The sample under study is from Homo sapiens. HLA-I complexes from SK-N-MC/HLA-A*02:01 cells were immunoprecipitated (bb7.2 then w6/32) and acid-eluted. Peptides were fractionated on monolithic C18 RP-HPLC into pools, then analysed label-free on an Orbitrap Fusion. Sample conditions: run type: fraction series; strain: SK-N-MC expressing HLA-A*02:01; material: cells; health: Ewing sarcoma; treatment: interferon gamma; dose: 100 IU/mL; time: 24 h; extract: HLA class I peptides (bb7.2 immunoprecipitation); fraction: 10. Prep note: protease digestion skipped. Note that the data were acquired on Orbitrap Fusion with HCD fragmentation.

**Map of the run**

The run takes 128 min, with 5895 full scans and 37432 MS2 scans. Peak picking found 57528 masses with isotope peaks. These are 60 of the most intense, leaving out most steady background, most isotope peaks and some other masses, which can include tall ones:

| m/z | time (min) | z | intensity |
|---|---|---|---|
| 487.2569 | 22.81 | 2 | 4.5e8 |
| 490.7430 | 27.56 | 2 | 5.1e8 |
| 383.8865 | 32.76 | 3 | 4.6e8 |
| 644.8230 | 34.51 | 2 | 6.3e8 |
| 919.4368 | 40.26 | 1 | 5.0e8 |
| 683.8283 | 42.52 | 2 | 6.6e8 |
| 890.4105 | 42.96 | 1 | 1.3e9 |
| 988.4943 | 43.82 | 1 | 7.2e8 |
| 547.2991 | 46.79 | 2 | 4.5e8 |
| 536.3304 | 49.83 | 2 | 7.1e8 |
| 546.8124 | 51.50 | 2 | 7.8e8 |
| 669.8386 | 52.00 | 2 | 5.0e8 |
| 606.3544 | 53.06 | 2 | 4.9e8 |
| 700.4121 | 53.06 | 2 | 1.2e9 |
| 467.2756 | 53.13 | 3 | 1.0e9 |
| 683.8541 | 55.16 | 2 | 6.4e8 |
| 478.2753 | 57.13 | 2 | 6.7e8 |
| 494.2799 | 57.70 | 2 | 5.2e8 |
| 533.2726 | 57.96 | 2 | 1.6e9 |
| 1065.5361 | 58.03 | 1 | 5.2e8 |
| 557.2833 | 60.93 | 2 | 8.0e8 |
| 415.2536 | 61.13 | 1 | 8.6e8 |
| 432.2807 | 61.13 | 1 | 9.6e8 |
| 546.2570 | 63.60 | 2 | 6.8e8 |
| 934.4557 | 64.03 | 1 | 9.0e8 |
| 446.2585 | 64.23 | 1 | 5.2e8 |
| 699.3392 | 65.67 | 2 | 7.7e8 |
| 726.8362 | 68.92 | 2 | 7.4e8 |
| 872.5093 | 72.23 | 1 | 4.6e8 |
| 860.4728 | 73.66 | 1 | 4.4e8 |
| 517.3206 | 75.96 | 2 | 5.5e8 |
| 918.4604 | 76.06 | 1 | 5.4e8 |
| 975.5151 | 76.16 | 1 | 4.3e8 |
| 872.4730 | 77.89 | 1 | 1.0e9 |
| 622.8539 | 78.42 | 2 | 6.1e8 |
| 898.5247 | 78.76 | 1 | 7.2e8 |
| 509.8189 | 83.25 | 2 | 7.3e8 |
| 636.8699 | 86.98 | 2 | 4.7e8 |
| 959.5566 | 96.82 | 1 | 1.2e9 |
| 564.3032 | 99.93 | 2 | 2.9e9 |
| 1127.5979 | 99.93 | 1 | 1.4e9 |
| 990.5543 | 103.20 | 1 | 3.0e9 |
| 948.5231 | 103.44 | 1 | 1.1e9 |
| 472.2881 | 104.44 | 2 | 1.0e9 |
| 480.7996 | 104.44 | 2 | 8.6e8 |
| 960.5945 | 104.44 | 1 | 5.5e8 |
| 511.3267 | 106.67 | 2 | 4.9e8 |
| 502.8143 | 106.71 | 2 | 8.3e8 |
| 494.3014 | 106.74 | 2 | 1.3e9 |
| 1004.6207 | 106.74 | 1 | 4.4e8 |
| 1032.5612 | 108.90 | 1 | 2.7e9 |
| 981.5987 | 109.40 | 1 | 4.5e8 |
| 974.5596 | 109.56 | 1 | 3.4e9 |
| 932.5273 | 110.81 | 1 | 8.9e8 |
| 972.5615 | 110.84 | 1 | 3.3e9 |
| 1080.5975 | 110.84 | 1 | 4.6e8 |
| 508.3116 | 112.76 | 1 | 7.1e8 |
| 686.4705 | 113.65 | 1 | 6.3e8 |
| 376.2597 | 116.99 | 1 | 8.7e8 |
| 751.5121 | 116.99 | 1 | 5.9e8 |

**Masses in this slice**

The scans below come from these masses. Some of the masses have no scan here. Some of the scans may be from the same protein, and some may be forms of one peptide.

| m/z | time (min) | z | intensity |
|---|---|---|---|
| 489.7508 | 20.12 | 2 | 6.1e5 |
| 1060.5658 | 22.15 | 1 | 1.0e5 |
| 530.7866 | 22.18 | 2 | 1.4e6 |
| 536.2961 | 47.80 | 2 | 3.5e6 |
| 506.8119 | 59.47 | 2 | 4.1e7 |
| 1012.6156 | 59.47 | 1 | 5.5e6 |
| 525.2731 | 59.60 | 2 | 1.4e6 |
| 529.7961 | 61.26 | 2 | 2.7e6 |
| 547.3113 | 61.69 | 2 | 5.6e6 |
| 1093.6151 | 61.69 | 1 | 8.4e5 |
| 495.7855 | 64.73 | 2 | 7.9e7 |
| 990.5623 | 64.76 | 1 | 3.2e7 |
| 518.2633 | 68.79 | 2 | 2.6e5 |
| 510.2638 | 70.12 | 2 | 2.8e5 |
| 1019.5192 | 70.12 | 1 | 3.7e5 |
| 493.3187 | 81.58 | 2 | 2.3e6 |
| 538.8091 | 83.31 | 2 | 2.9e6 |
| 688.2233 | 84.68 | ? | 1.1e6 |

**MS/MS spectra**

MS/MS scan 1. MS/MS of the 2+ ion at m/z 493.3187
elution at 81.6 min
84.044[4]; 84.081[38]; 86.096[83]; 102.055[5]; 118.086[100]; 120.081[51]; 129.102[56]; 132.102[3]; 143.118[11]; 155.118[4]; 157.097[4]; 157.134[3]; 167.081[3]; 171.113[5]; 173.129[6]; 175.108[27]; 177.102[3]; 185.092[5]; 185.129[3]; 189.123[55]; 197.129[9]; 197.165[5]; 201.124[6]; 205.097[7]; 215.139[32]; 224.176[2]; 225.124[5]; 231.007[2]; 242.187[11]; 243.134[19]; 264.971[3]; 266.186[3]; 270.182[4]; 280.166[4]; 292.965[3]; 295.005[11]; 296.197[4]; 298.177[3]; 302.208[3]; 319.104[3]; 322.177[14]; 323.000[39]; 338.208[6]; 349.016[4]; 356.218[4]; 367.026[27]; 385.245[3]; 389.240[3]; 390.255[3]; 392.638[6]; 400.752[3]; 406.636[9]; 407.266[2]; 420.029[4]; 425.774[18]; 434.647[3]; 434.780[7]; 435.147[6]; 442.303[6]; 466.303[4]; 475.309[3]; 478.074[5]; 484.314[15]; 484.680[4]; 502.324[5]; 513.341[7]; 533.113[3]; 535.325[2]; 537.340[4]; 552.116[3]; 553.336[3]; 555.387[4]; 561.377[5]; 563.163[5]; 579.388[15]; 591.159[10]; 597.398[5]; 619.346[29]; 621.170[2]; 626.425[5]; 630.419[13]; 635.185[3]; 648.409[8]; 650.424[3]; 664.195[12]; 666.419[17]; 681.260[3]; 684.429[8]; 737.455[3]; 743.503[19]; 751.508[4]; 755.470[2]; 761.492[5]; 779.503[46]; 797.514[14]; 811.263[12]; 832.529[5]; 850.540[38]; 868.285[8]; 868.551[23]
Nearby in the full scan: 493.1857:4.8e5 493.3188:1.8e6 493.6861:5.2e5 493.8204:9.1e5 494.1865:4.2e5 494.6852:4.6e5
Best hit: ELLKISIAV (very high)
From: Zinc finger E-box-binding homeobox 2 (ZEB2, O60315)
Peak labels: y1 (118.09), y2 (189.12), y3 (302.21), y4 (389.24), y5 (502.32), y6 (630.42), y7 (743.50), b2 (243.13), b3 (356.22), b4 (484.31), b5 (597.40), b6 (684.43), b7 (797.51), b8 (868.55), b8^2 (434.78), y2-H2O (171.11), b2-H2O (225.12), b3-H2O (338.21), b4-H2O (466.30), b5-H2O (579.39), b6-H2O (666.42), b7-H2O (779.50), b7-H2O^2 (390.26), b8-H2O (850.54), b8-H2O^2 (425.77), a1 (102.06), a2 (215.14), internal IA-CO (157.13), internal IS-CO (173.13), internal IA (185.13), internal IS (201.12), internal LK (242.19), internal ISIA (385.25), internal LKIS (442.30), imm E-H2O (84.04), imm K-NH3 (84.08), imm L/I (86.10)

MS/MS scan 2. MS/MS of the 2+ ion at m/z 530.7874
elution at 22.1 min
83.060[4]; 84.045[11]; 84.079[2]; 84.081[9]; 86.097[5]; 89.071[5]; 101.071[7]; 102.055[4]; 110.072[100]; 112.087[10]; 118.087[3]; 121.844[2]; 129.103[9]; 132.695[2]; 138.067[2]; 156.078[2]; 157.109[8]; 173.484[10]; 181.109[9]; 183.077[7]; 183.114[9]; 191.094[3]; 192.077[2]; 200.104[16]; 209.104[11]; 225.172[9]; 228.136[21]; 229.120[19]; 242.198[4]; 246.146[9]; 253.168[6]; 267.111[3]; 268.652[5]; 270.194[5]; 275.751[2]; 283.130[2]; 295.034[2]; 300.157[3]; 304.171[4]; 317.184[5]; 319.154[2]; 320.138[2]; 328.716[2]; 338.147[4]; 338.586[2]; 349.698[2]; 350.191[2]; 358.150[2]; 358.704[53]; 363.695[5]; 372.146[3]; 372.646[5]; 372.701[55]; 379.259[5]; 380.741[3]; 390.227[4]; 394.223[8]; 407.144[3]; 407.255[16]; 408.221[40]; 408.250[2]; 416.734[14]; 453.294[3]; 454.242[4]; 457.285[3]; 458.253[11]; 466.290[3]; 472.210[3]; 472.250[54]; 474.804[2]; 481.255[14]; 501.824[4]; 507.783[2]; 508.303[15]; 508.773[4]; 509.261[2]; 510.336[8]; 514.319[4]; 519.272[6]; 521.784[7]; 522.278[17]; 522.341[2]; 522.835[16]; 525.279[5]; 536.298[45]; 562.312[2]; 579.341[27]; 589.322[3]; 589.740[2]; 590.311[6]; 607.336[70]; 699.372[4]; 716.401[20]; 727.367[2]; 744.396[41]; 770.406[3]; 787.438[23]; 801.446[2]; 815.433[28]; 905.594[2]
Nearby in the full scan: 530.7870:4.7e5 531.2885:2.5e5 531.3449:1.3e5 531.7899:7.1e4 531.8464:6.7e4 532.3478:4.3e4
Best hit: RLHEAHAQV (very high)
From: Prolyl 3-hydroxylase 3 (P3H3, Q8IVL6)
Peak labels: y1 (118.09), y2 (246.15), y3 (317.18), y4 (454.24), y5 (525.28), b2 (270.19), b3 (407.26), b4 (536.30), b4^2 (268.65), b5 (607.34), b5^2 (304.17), b6 (744.40), b6^2 (372.70), b7 (815.43), b7^2 (408.22), b8^2 (472.25), y2-H2O (228.14), y2-NH3 (229.12), y3-NH3 (300.16), y6-NH3^2 (319.15), b2-NH3 (253.17), b3-NH3 (390.23), b4-NH3 (519.27), b5-H2O (589.32), b5-NH3 (590.31), b6-NH3 (727.37), b6-H2O^2 (363.70), a2 (242.20), a3 (379.26), a4 (508.30), a5 (579.34), a6 (716.40), a7 (787.44), p-H2O^2 (521.78), p-NH3^2 (522.28), internal AH-CO (181.11), internal AQ (200.10), internal AH (209.10), internal HE (267.11), internal HEA-H2O (320.14), internal HEA (338.15), imm E-H2O (84.05), imm L/I (86.10), imm Q (101.07), imm E (102.06), imm H (110.07), imm R-NH3 (112.09)

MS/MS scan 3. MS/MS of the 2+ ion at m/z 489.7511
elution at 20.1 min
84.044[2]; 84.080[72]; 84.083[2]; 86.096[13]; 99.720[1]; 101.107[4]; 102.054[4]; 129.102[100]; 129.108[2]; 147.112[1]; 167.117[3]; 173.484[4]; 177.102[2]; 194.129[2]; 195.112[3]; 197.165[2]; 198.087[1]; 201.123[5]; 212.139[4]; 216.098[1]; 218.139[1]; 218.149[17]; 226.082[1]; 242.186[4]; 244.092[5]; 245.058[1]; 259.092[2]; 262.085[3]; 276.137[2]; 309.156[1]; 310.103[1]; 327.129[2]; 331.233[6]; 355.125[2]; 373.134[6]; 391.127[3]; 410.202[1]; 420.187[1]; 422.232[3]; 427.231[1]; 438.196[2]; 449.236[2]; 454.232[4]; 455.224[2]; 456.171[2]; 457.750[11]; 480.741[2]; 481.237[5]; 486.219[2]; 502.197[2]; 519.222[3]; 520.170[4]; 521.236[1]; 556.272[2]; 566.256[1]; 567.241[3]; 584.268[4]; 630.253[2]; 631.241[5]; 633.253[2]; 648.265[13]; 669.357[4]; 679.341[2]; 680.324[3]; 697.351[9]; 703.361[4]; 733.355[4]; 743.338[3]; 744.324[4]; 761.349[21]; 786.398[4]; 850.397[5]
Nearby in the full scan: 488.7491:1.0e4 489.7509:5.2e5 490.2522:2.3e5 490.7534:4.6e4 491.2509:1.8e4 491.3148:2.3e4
Best hit: KM(+15.99)NEEIKA (high)
From: Zinc finger E-box-binding homeobox 2 (ZEB2, O60315)
Peak labels: y2 (218.15), y3 (331.23), y6 (703.36), y7 (850.40), b2 (276.14), b4 (519.22), b5 (648.27), b6 (761.35), y2-NH3 (201.12), y7-CH4SO (786.40), b2-CH4SO (212.14), b4-CH4SO (455.22), b4-NH3 (502.20), b5-CH4SO (584.27), b5-H2O (630.25), b5-NH3 (631.24), b6-CH4SO (697.35), b6-H2O (743.34), b6-NH3 (744.32), a1 (101.11), a6 (733.36), p-CH4SO^2 (457.75), p-H2O^2 (480.74), p-NH3^2 (481.24), internal NEE-H2O (355.13), internal NEE (373.13), internal M(+15.99)NE (391.13), internal NEEI (486.22), internal M(+15.99)NEE (520.17), imm E-H2O (84.04), imm K-NH3 (84.08), imm L/I (86.10), imm E (102.05)

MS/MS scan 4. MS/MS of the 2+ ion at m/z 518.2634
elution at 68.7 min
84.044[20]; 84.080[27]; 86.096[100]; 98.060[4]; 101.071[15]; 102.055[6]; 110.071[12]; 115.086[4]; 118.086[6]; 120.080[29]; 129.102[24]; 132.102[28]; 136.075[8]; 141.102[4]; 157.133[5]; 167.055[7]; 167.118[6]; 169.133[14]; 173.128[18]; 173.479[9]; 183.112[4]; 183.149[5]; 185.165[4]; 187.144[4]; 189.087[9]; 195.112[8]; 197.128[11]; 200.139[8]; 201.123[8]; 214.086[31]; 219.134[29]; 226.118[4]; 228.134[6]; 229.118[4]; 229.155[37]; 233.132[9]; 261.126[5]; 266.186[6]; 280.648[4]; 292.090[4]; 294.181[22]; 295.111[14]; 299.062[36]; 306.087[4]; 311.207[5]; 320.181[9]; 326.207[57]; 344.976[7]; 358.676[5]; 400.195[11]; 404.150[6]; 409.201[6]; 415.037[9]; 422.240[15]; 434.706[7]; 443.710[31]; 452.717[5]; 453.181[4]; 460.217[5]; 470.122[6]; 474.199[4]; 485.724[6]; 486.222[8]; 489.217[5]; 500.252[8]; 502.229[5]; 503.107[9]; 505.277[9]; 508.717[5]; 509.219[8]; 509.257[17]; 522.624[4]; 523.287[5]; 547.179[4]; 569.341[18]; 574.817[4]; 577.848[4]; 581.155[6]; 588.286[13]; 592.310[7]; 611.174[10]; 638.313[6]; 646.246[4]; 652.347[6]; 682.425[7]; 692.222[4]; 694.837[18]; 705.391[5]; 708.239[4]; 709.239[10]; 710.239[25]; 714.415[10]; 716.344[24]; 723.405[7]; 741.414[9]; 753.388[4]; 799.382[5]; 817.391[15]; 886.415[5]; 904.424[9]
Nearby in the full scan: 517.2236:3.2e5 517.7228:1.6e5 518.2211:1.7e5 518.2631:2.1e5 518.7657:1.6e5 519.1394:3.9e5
Best hit: FM(+15.99)PPVQTSI (very high)
From: Zinc finger E-box-binding homeobox 2 (ZEB2, O60315)
Peak labels: y1 (132.10), y2 (219.13), y3 (320.18), y7 (741.41), b2 (295.11), b4 (489.22), b5 (588.29), b6 (716.34), b7 (817.39), b8 (904.42), y2-H2O (201.12), y7-H2O (723.41), b6-CH4SO (652.35), b7-CH4SO (753.39), b7-H2O (799.38), b8-H2O (886.42), p-H2O^2 (509.26), internal PPV (294.18), internal PPVQ (422.24), internal PPVQT (523.29), imm Q-NH3 (84.04), imm L/I (86.10), imm Q (101.07), imm F (120.08)

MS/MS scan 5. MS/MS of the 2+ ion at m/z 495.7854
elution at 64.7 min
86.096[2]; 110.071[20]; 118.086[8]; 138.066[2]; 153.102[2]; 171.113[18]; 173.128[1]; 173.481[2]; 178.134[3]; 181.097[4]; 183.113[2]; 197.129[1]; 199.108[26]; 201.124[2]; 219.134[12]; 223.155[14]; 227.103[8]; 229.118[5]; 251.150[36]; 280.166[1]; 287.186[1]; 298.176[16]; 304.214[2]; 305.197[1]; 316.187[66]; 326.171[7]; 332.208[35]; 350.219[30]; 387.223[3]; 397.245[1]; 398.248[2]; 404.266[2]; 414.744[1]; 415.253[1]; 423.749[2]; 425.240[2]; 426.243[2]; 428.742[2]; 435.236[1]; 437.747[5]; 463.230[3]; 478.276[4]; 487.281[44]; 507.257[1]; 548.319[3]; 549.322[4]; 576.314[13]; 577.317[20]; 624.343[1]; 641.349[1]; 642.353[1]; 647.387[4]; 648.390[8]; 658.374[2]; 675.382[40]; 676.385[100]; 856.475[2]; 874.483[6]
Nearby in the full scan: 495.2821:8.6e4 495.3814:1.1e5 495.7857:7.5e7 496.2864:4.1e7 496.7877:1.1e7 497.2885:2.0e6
Best hit: HLVPEVPTV (very high)
From: Zinc finger and BTB domain-containing protein 7B (ZBTB7B, O15156)
Peak labels: y1 (118.09), y2 (219.13), y3 (316.19), y4 (415.25), y6 (641.35), b2 (251.15), b3 (350.22), b5 (576.31), b6 (675.38), y2-H2O (201.12), y3-H2O (298.18), y4-H2O (397.25), b3-H2O (332.21), a2 (223.16), a5 (548.32), a6 (647.39), internal PT-CO (171.11), internal PT-H2O (181.10), internal VP (197.13), internal PT (199.11), internal PE (227.10), internal EV (229.12), internal VPE (326.17), internal VPEV (425.24), imm L/I (86.10), imm H (110.07)

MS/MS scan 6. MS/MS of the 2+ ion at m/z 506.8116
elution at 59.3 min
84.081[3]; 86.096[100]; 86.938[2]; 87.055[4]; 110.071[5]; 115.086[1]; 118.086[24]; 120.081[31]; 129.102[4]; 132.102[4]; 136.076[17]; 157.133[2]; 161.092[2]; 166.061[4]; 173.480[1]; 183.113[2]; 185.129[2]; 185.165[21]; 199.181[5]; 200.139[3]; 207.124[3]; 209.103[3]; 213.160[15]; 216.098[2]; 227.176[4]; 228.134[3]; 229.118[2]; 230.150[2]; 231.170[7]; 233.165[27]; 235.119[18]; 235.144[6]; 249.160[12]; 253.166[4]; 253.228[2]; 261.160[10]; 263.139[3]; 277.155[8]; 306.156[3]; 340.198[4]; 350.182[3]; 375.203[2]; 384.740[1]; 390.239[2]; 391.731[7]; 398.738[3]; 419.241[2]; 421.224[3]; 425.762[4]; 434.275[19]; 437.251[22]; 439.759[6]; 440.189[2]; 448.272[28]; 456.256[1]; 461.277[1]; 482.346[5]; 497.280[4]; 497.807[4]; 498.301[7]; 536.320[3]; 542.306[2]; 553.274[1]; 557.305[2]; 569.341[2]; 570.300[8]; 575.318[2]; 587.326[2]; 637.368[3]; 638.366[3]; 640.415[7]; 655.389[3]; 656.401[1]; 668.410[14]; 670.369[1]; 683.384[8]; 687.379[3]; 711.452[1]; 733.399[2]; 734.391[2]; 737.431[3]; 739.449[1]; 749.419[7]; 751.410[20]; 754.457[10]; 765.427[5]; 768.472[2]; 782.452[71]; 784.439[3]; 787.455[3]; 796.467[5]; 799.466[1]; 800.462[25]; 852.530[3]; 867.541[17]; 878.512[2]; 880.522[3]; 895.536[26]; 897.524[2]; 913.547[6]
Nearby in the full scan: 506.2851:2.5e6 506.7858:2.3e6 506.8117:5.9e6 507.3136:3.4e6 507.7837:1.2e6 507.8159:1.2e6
Best hit: VLLRGENLV (very high)
From: Small nuclear ribonucleoprotein-associated proteins B and B' (SNRPB, P14678) (or a close relative)
Peak labels: y1 (118.09), y2 (231.17), y6 (687.38), y7 (800.46), y8 (913.55), b2 (213.16), b4 (482.35), b6 (668.41), b7 (782.45), b7^2 (391.73), b8 (895.54), b8^2 (448.27), b4-NH3^2 (233.17), b7-NH3 (765.43), b8-NH3 (878.51), b8-NH3^2 (439.76), a2 (185.17), a6 (640.42), a7 (754.46), a8 (867.54), p-H2O^2 (497.81), p-NH3^2 (498.30), internal LL-CO (199.18), internal NL-CO (200.14), internal LL (227.18), internal NL (228.13), internal LRGE (456.26), imm L/I (86.10), imm N (87.06)
Further peaks fit a co-eluting peptide: FINTVPHAL, charge 2, m/z 506.29; its peaks: y1 (132.10), b2 (261.16), y3 (340.20), b3 (375.20), y4 (437.25), y5 (536.32), b5 (575.32), y6 (637.37), y7 (751.41)

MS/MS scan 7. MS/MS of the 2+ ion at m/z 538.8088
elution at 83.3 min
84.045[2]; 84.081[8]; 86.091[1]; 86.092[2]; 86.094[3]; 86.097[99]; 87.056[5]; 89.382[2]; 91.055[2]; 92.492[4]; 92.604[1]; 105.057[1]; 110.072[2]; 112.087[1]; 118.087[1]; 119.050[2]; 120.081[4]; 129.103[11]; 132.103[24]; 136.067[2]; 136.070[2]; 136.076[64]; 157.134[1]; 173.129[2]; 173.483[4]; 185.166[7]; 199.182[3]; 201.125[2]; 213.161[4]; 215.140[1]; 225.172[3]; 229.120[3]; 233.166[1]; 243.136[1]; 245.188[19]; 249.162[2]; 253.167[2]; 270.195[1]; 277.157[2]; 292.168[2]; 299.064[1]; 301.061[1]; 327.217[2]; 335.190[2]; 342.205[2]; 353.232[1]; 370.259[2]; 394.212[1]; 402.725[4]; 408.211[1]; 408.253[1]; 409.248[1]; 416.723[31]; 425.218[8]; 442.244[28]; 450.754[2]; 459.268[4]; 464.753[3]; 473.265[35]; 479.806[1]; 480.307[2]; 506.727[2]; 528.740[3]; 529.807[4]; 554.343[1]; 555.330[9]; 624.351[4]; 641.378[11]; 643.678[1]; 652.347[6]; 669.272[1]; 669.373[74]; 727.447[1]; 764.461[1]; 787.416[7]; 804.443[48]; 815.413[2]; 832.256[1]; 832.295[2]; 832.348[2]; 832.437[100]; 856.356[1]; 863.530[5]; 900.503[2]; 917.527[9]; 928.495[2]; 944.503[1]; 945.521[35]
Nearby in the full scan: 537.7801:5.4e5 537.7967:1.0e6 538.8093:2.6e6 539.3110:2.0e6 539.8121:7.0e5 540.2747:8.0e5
Best hit: RLGDLNYLI (very high)
From: Signal transducer and activator of transcription 5B (STAT5B, P51692)
Peak labels: y1 (132.10), y2 (245.19), y3 (408.25), b2 (270.20), b3 (327.22), b4 (442.24), b5 (555.33), b6 (669.37), b6^2 (335.19), b7 (832.44), b7^2 (416.72), b8 (945.52), b8^2 (473.27), b2-NH3 (253.17), b4-NH3 (425.22), b6-NH3 (652.35), b7-NH3 (815.41), b7-NH3^2 (408.21), b8-NH3 (928.50), b8-NH3^2 (464.75), a6 (641.38), a7 (804.44), a8 (917.53), p-H2O^2 (529.81), internal DL-CO (201.13), internal DL (229.12), internal YL-CO (249.16), internal YL (277.16), imm L/I (86.10), imm N (87.06), imm R-NH3 (112.09), imm Y (136.08)

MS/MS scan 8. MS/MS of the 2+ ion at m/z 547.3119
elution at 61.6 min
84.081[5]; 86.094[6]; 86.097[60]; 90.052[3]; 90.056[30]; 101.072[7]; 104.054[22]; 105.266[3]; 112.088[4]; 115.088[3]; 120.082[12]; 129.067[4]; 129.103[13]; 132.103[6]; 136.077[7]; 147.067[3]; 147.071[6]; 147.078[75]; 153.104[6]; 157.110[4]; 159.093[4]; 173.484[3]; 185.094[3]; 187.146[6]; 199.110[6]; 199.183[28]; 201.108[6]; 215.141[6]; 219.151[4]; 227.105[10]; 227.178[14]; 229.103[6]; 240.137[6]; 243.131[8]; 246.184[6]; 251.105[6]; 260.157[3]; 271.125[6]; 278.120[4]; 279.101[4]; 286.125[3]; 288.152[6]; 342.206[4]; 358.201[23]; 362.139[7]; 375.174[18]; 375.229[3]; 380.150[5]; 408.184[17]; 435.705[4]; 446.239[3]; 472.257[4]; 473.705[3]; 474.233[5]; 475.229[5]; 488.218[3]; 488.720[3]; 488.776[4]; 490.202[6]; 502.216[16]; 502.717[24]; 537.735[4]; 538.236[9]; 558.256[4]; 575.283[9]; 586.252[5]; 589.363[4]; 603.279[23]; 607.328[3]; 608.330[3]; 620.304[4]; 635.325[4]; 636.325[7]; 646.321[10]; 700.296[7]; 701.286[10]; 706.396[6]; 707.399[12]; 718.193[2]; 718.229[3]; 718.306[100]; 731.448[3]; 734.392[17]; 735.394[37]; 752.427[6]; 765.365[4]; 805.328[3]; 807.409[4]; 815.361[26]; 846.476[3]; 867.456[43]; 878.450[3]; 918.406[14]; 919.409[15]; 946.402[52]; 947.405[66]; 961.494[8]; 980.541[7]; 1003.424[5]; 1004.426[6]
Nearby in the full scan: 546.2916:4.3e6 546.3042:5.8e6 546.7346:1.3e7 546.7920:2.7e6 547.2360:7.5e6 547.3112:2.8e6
Best hit: IIDYTLEKV (very high)
From: Zinc finger E-box-binding homeobox 2 (ZEB2, O60315)
Peak labels: y2 (246.18), y3 (375.23), y5 (589.36), y6 (752.43), y7 (867.46), y8 (980.54), b2 (227.18), b3 (342.21), b8^2 (488.78), y3-NH3 (358.20), y6-NH3 (735.39), a2 (199.18), internal DYT-H2O (362.14), internal DYT (380.15), imm K-NH3 (84.08), imm L/I (86.10), imm Y (136.08)
Further peaks fit a co-eluting peptide: RMWEDPMGA, charge 2, m/z 546.73; its peaks: y1 (90.06), y2 (147.08), y3 (278.12), b2 (288.15), y4 (375.17), b3 (474.23), y5 (490.20), b4 (603.28), b5 (718.31), y7 (805.33), b6 (815.36), b7 (946.40), b8 (1003.42)

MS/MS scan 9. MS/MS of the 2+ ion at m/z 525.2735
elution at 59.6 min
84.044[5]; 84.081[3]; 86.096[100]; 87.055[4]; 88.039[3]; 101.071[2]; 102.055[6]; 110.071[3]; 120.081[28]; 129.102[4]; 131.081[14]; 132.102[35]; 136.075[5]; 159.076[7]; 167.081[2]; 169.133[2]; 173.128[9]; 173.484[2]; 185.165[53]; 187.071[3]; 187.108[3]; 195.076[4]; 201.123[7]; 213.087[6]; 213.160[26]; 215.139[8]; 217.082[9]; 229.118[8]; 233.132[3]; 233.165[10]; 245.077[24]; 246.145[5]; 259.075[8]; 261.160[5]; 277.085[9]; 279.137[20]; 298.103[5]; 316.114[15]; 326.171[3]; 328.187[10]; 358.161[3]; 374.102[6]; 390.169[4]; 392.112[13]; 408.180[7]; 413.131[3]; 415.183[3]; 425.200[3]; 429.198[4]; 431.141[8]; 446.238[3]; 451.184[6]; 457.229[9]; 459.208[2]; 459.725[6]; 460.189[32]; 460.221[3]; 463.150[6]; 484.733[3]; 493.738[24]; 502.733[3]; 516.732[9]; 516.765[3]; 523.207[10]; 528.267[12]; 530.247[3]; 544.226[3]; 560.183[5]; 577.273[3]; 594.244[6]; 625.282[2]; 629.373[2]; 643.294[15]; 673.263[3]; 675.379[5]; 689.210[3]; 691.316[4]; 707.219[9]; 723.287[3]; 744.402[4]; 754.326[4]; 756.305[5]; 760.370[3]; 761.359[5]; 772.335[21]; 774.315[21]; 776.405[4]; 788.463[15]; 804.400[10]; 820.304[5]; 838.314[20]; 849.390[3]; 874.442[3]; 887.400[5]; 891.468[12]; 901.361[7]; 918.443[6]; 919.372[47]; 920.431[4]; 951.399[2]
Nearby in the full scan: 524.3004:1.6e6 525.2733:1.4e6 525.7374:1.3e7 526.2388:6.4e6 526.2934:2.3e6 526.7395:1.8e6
Best hit: SAFDRNLNL (very high)
From: Zinc finger protein 251 (ZNF251, Q9BRH9)
Peak labels: y1 (132.10), y2 (246.15), y5 (629.37), y6 (744.40), y7 (891.47), y7^2 (446.24), b2 (159.08), b5 (577.27), b6 (691.32), b7 (804.40), b8 (918.44), b8^2 (459.73), y2-NH3 (229.12), y7-NH3 (874.44), a2 (131.08), a7 (776.41), imm L/I (86.10), imm N (87.06), imm D (88.04), imm F (120.08)
Further peaks fit a co-eluting peptide: VLDEADEM(+15.99)L, charge 2, m/z 525.74; its peaks: b2 (213.16), y2 (279.14), b3 (328.19), y3 (408.18), b4 (457.23), y4 (523.21), b5 (528.27), y5 (594.24), b6 (643.29), y6 (723.29), b7 (772.34), y7 (838.31), b8 (919.37), y8 (951.40)

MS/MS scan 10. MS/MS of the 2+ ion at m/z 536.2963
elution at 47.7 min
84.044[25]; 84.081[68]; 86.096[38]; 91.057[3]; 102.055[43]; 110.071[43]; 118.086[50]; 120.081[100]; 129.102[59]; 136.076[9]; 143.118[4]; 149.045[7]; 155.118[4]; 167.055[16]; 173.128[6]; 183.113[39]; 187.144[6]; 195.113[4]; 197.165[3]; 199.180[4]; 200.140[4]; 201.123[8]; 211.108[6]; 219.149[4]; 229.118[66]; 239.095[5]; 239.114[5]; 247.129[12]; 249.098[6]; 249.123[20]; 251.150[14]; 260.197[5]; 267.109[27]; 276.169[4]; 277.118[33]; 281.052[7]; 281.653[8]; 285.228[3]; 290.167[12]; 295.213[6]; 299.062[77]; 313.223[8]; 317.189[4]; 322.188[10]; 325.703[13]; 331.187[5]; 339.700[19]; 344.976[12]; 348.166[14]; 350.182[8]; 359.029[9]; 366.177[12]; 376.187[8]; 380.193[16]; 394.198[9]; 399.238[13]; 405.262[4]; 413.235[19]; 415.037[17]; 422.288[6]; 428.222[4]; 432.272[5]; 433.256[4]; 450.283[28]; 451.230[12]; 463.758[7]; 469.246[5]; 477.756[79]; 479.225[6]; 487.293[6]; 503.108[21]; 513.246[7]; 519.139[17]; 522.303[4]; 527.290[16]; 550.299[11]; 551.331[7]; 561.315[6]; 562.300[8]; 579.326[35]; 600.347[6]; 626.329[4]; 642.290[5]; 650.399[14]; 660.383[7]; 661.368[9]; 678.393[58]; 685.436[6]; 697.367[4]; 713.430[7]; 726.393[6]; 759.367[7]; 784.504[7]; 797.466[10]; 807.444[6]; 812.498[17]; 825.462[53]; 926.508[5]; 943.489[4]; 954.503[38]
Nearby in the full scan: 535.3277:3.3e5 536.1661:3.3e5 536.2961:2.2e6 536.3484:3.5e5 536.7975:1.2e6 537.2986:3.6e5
Best hit: KAIHEVFEV (very high)
From: Ras-related GTP-binding protein C (RRAGC, Q9HB90) (or a close relative)
Peak labels: y1 (118.09), y2 (247.13), y3 (394.20), y6 (759.37), y8 (943.49), b2 (200.14), b3 (313.22), b4 (450.28), b5 (579.33), b5^2 (290.17), b6 (678.39), b6^2 (339.70), b7 (825.46), b7^2 (413.24), b8 (954.50), b8^2 (477.76), y2-H2O (229.12), y3-H2O (376.19), b2-NH3 (183.11), b3-H2O (295.21), b4-H2O (432.27), b4-NH3 (433.26), b5-H2O (561.32), b5-NH3 (562.30), b5-NH3^2 (281.65), b6-H2O (660.38), b6-NH3 (661.37), b6-NH3^2 (331.19), b7-H2O (807.44), b8-NH3^2 (469.25), a3 (285.23), a4 (422.29), a5 (551.33), a6 (650.40), a7 (797.47), a8 (926.51), p-H2O^2 (527.29), internal HE-CO (239.11), internal HE-H2O (249.10), internal FE-CO (249.12), internal IH (251.15), internal HE (267.11), internal FE (277.12), internal AIH (322.19), internal HEV-H2O (348.17), internal HEV (366.18), internal IHE (380.19), internal AIHE (451.23), internal HEVF (513.25), imm E-H2O (84.04), imm K-NH3 (84.08), imm L/I (86.10), imm E (102.06), imm H (110.07), imm F (120.08)

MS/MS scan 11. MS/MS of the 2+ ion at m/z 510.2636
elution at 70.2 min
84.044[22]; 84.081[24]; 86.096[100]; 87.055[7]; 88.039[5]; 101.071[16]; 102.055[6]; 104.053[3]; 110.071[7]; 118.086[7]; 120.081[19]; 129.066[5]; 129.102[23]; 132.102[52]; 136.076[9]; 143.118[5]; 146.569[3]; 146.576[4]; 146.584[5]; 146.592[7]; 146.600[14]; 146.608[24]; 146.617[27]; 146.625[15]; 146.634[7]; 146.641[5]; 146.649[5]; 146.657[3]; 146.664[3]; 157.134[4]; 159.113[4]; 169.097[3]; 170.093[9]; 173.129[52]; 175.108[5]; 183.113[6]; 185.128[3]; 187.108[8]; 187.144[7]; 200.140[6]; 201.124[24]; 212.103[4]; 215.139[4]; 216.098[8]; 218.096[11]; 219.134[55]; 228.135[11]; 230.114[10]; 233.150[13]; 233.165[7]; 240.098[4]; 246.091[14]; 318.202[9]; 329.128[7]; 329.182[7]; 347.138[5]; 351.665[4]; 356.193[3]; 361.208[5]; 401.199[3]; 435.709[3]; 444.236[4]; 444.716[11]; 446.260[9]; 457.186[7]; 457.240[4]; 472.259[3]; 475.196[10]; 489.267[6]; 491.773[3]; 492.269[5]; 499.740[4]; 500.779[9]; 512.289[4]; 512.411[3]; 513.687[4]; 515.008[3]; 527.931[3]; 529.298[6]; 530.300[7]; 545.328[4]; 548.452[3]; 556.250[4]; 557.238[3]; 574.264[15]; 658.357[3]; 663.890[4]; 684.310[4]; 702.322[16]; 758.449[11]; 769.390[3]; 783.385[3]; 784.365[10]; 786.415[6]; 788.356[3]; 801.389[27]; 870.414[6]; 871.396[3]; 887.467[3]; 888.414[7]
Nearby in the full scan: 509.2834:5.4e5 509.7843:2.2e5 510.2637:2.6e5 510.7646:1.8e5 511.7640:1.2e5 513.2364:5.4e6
Best hit: NMTQVQVSL (very high)
From: Calponin-2 (CNN2, Q99439)
Peak labels: y1 (132.10), y2 (219.13), y3 (318.20), y4 (446.26), y5 (545.33), b2 (246.09), b3 (347.14), b4 (475.20), b5 (574.26), b6 (702.32), b7 (801.39), y2-H2O (201.12), y8-H2O (887.47), b3-H2O (329.13), b4-H2O (457.19), b5-H2O (556.25), b5-NH3 (557.24), b6-H2O (684.31), b7-H2O (783.39), b7-NH3 (784.37), b8-H2O (870.41), b8-NH3 (871.40), a1 (87.06), a2 (218.10), internal VS-CO (159.11), internal VS-H2O (169.10), internal VS (187.11), internal QV-CO (200.14), internal TQ-H2O (212.10), internal QV (228.14), internal TQ (230.11), internal TQV (329.18), internal QVQ (356.19), internal TQVQ (457.24), imm Q-NH3 (84.04), imm L/I (86.10), imm Q (101.07), imm M (104.05)

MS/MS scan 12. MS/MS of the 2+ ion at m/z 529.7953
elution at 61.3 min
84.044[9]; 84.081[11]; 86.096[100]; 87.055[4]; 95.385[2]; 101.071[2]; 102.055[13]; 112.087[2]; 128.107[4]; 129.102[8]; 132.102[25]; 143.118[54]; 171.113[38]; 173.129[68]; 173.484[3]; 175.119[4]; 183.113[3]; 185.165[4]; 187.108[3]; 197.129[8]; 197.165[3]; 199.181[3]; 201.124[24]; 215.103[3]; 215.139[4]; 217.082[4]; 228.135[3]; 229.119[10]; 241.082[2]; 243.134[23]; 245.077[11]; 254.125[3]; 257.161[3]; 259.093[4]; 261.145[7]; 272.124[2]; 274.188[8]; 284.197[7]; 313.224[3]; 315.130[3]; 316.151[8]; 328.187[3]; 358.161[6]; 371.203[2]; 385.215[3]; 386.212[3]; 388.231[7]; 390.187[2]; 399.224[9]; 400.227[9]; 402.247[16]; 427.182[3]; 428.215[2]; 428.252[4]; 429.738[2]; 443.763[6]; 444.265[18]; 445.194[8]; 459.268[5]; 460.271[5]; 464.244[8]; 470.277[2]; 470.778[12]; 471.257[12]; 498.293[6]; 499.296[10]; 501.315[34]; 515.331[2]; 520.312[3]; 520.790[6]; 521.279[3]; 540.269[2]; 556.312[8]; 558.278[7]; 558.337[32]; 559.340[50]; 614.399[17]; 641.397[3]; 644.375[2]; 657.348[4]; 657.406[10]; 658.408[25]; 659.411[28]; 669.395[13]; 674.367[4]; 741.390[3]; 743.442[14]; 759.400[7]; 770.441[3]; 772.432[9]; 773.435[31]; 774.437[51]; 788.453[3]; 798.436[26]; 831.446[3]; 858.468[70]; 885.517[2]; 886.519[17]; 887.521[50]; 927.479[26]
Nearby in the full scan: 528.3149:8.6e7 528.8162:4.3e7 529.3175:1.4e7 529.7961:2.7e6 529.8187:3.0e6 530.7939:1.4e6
Best hit: SIDEIVQRV (very high)
From: E3 ubiquitin-protein ligase TTC3 (TTC3, P53804)
Peak labels: y2 (274.19), y3 (402.25), y4 (501.32), y5 (614.40), y6 (743.44), y7 (858.47), y7^2 (429.74), b2 (201.12), b3 (316.15), b4 (445.19), b5 (558.28), b6 (657.35), b8^2 (471.26), y2-NH3 (257.16), b2-H2O (183.11), b4-H2O (427.18), b5-H2O (540.27), a2 (173.13), p-H2O^2 (520.79), p-NH3^2 (521.28), internal IDE (358.16), imm E-H2O (84.04), imm L/I (86.10), imm Q (101.07), imm E (102.06), imm R-NH3 (112.09)

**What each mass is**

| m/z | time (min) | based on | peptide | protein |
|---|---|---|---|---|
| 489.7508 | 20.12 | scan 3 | KM(+15.99)NEEIKA | ZEB2 |
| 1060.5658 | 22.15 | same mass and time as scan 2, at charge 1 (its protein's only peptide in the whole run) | RLHEAHAQV | P3H3 (rests on one peptide) |
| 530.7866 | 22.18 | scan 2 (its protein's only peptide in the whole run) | RLHEAHAQV | P3H3 (rests on one peptide) |
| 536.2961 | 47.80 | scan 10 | KAIHEVFEV | RRAGC (or a close relative) |
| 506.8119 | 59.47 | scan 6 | VLLRGENLV | SNRPB (or a close relative) |
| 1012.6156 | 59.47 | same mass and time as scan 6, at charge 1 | VLLRGENLV | SNRPB (or a close relative) |
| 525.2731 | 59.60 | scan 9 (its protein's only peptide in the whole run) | SAFDRNLNL | ZNF251 (rests on one peptide) |
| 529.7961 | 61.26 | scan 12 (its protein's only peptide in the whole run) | SIDEIVQRV | TTC3 (rests on one peptide) |
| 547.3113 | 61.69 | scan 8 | IIDYTLEKV | ZEB2 |
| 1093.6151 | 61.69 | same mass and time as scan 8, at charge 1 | IIDYTLEKV | ZEB2 |
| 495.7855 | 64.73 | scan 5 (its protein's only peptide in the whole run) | HLVPEVPTV | ZBTB7B (rests on one peptide) |
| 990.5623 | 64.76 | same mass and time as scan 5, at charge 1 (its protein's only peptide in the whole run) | HLVPEVPTV | ZBTB7B (rests on one peptide) |
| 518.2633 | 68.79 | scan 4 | FM(+15.99)PPVQTSI | ZEB2 |
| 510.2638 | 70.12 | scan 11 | NMTQVQVSL | CNN2 |
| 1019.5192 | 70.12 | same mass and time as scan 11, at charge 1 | NMTQVQVSL | CNN2 |
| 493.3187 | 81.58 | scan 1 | ELLKISIAV | ZEB2 |
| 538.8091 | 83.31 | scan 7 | RLGDLNYLI | STAT5B |
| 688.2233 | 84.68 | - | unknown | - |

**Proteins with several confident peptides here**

- Scans 1, 3, 4 and 8: 4 peptides of Zinc finger E-box-binding homeobox 2 (ZEB2, O60315). These scans cover residues 525-533, 605-612, 673-681 and 909-917 of its 1214 residues.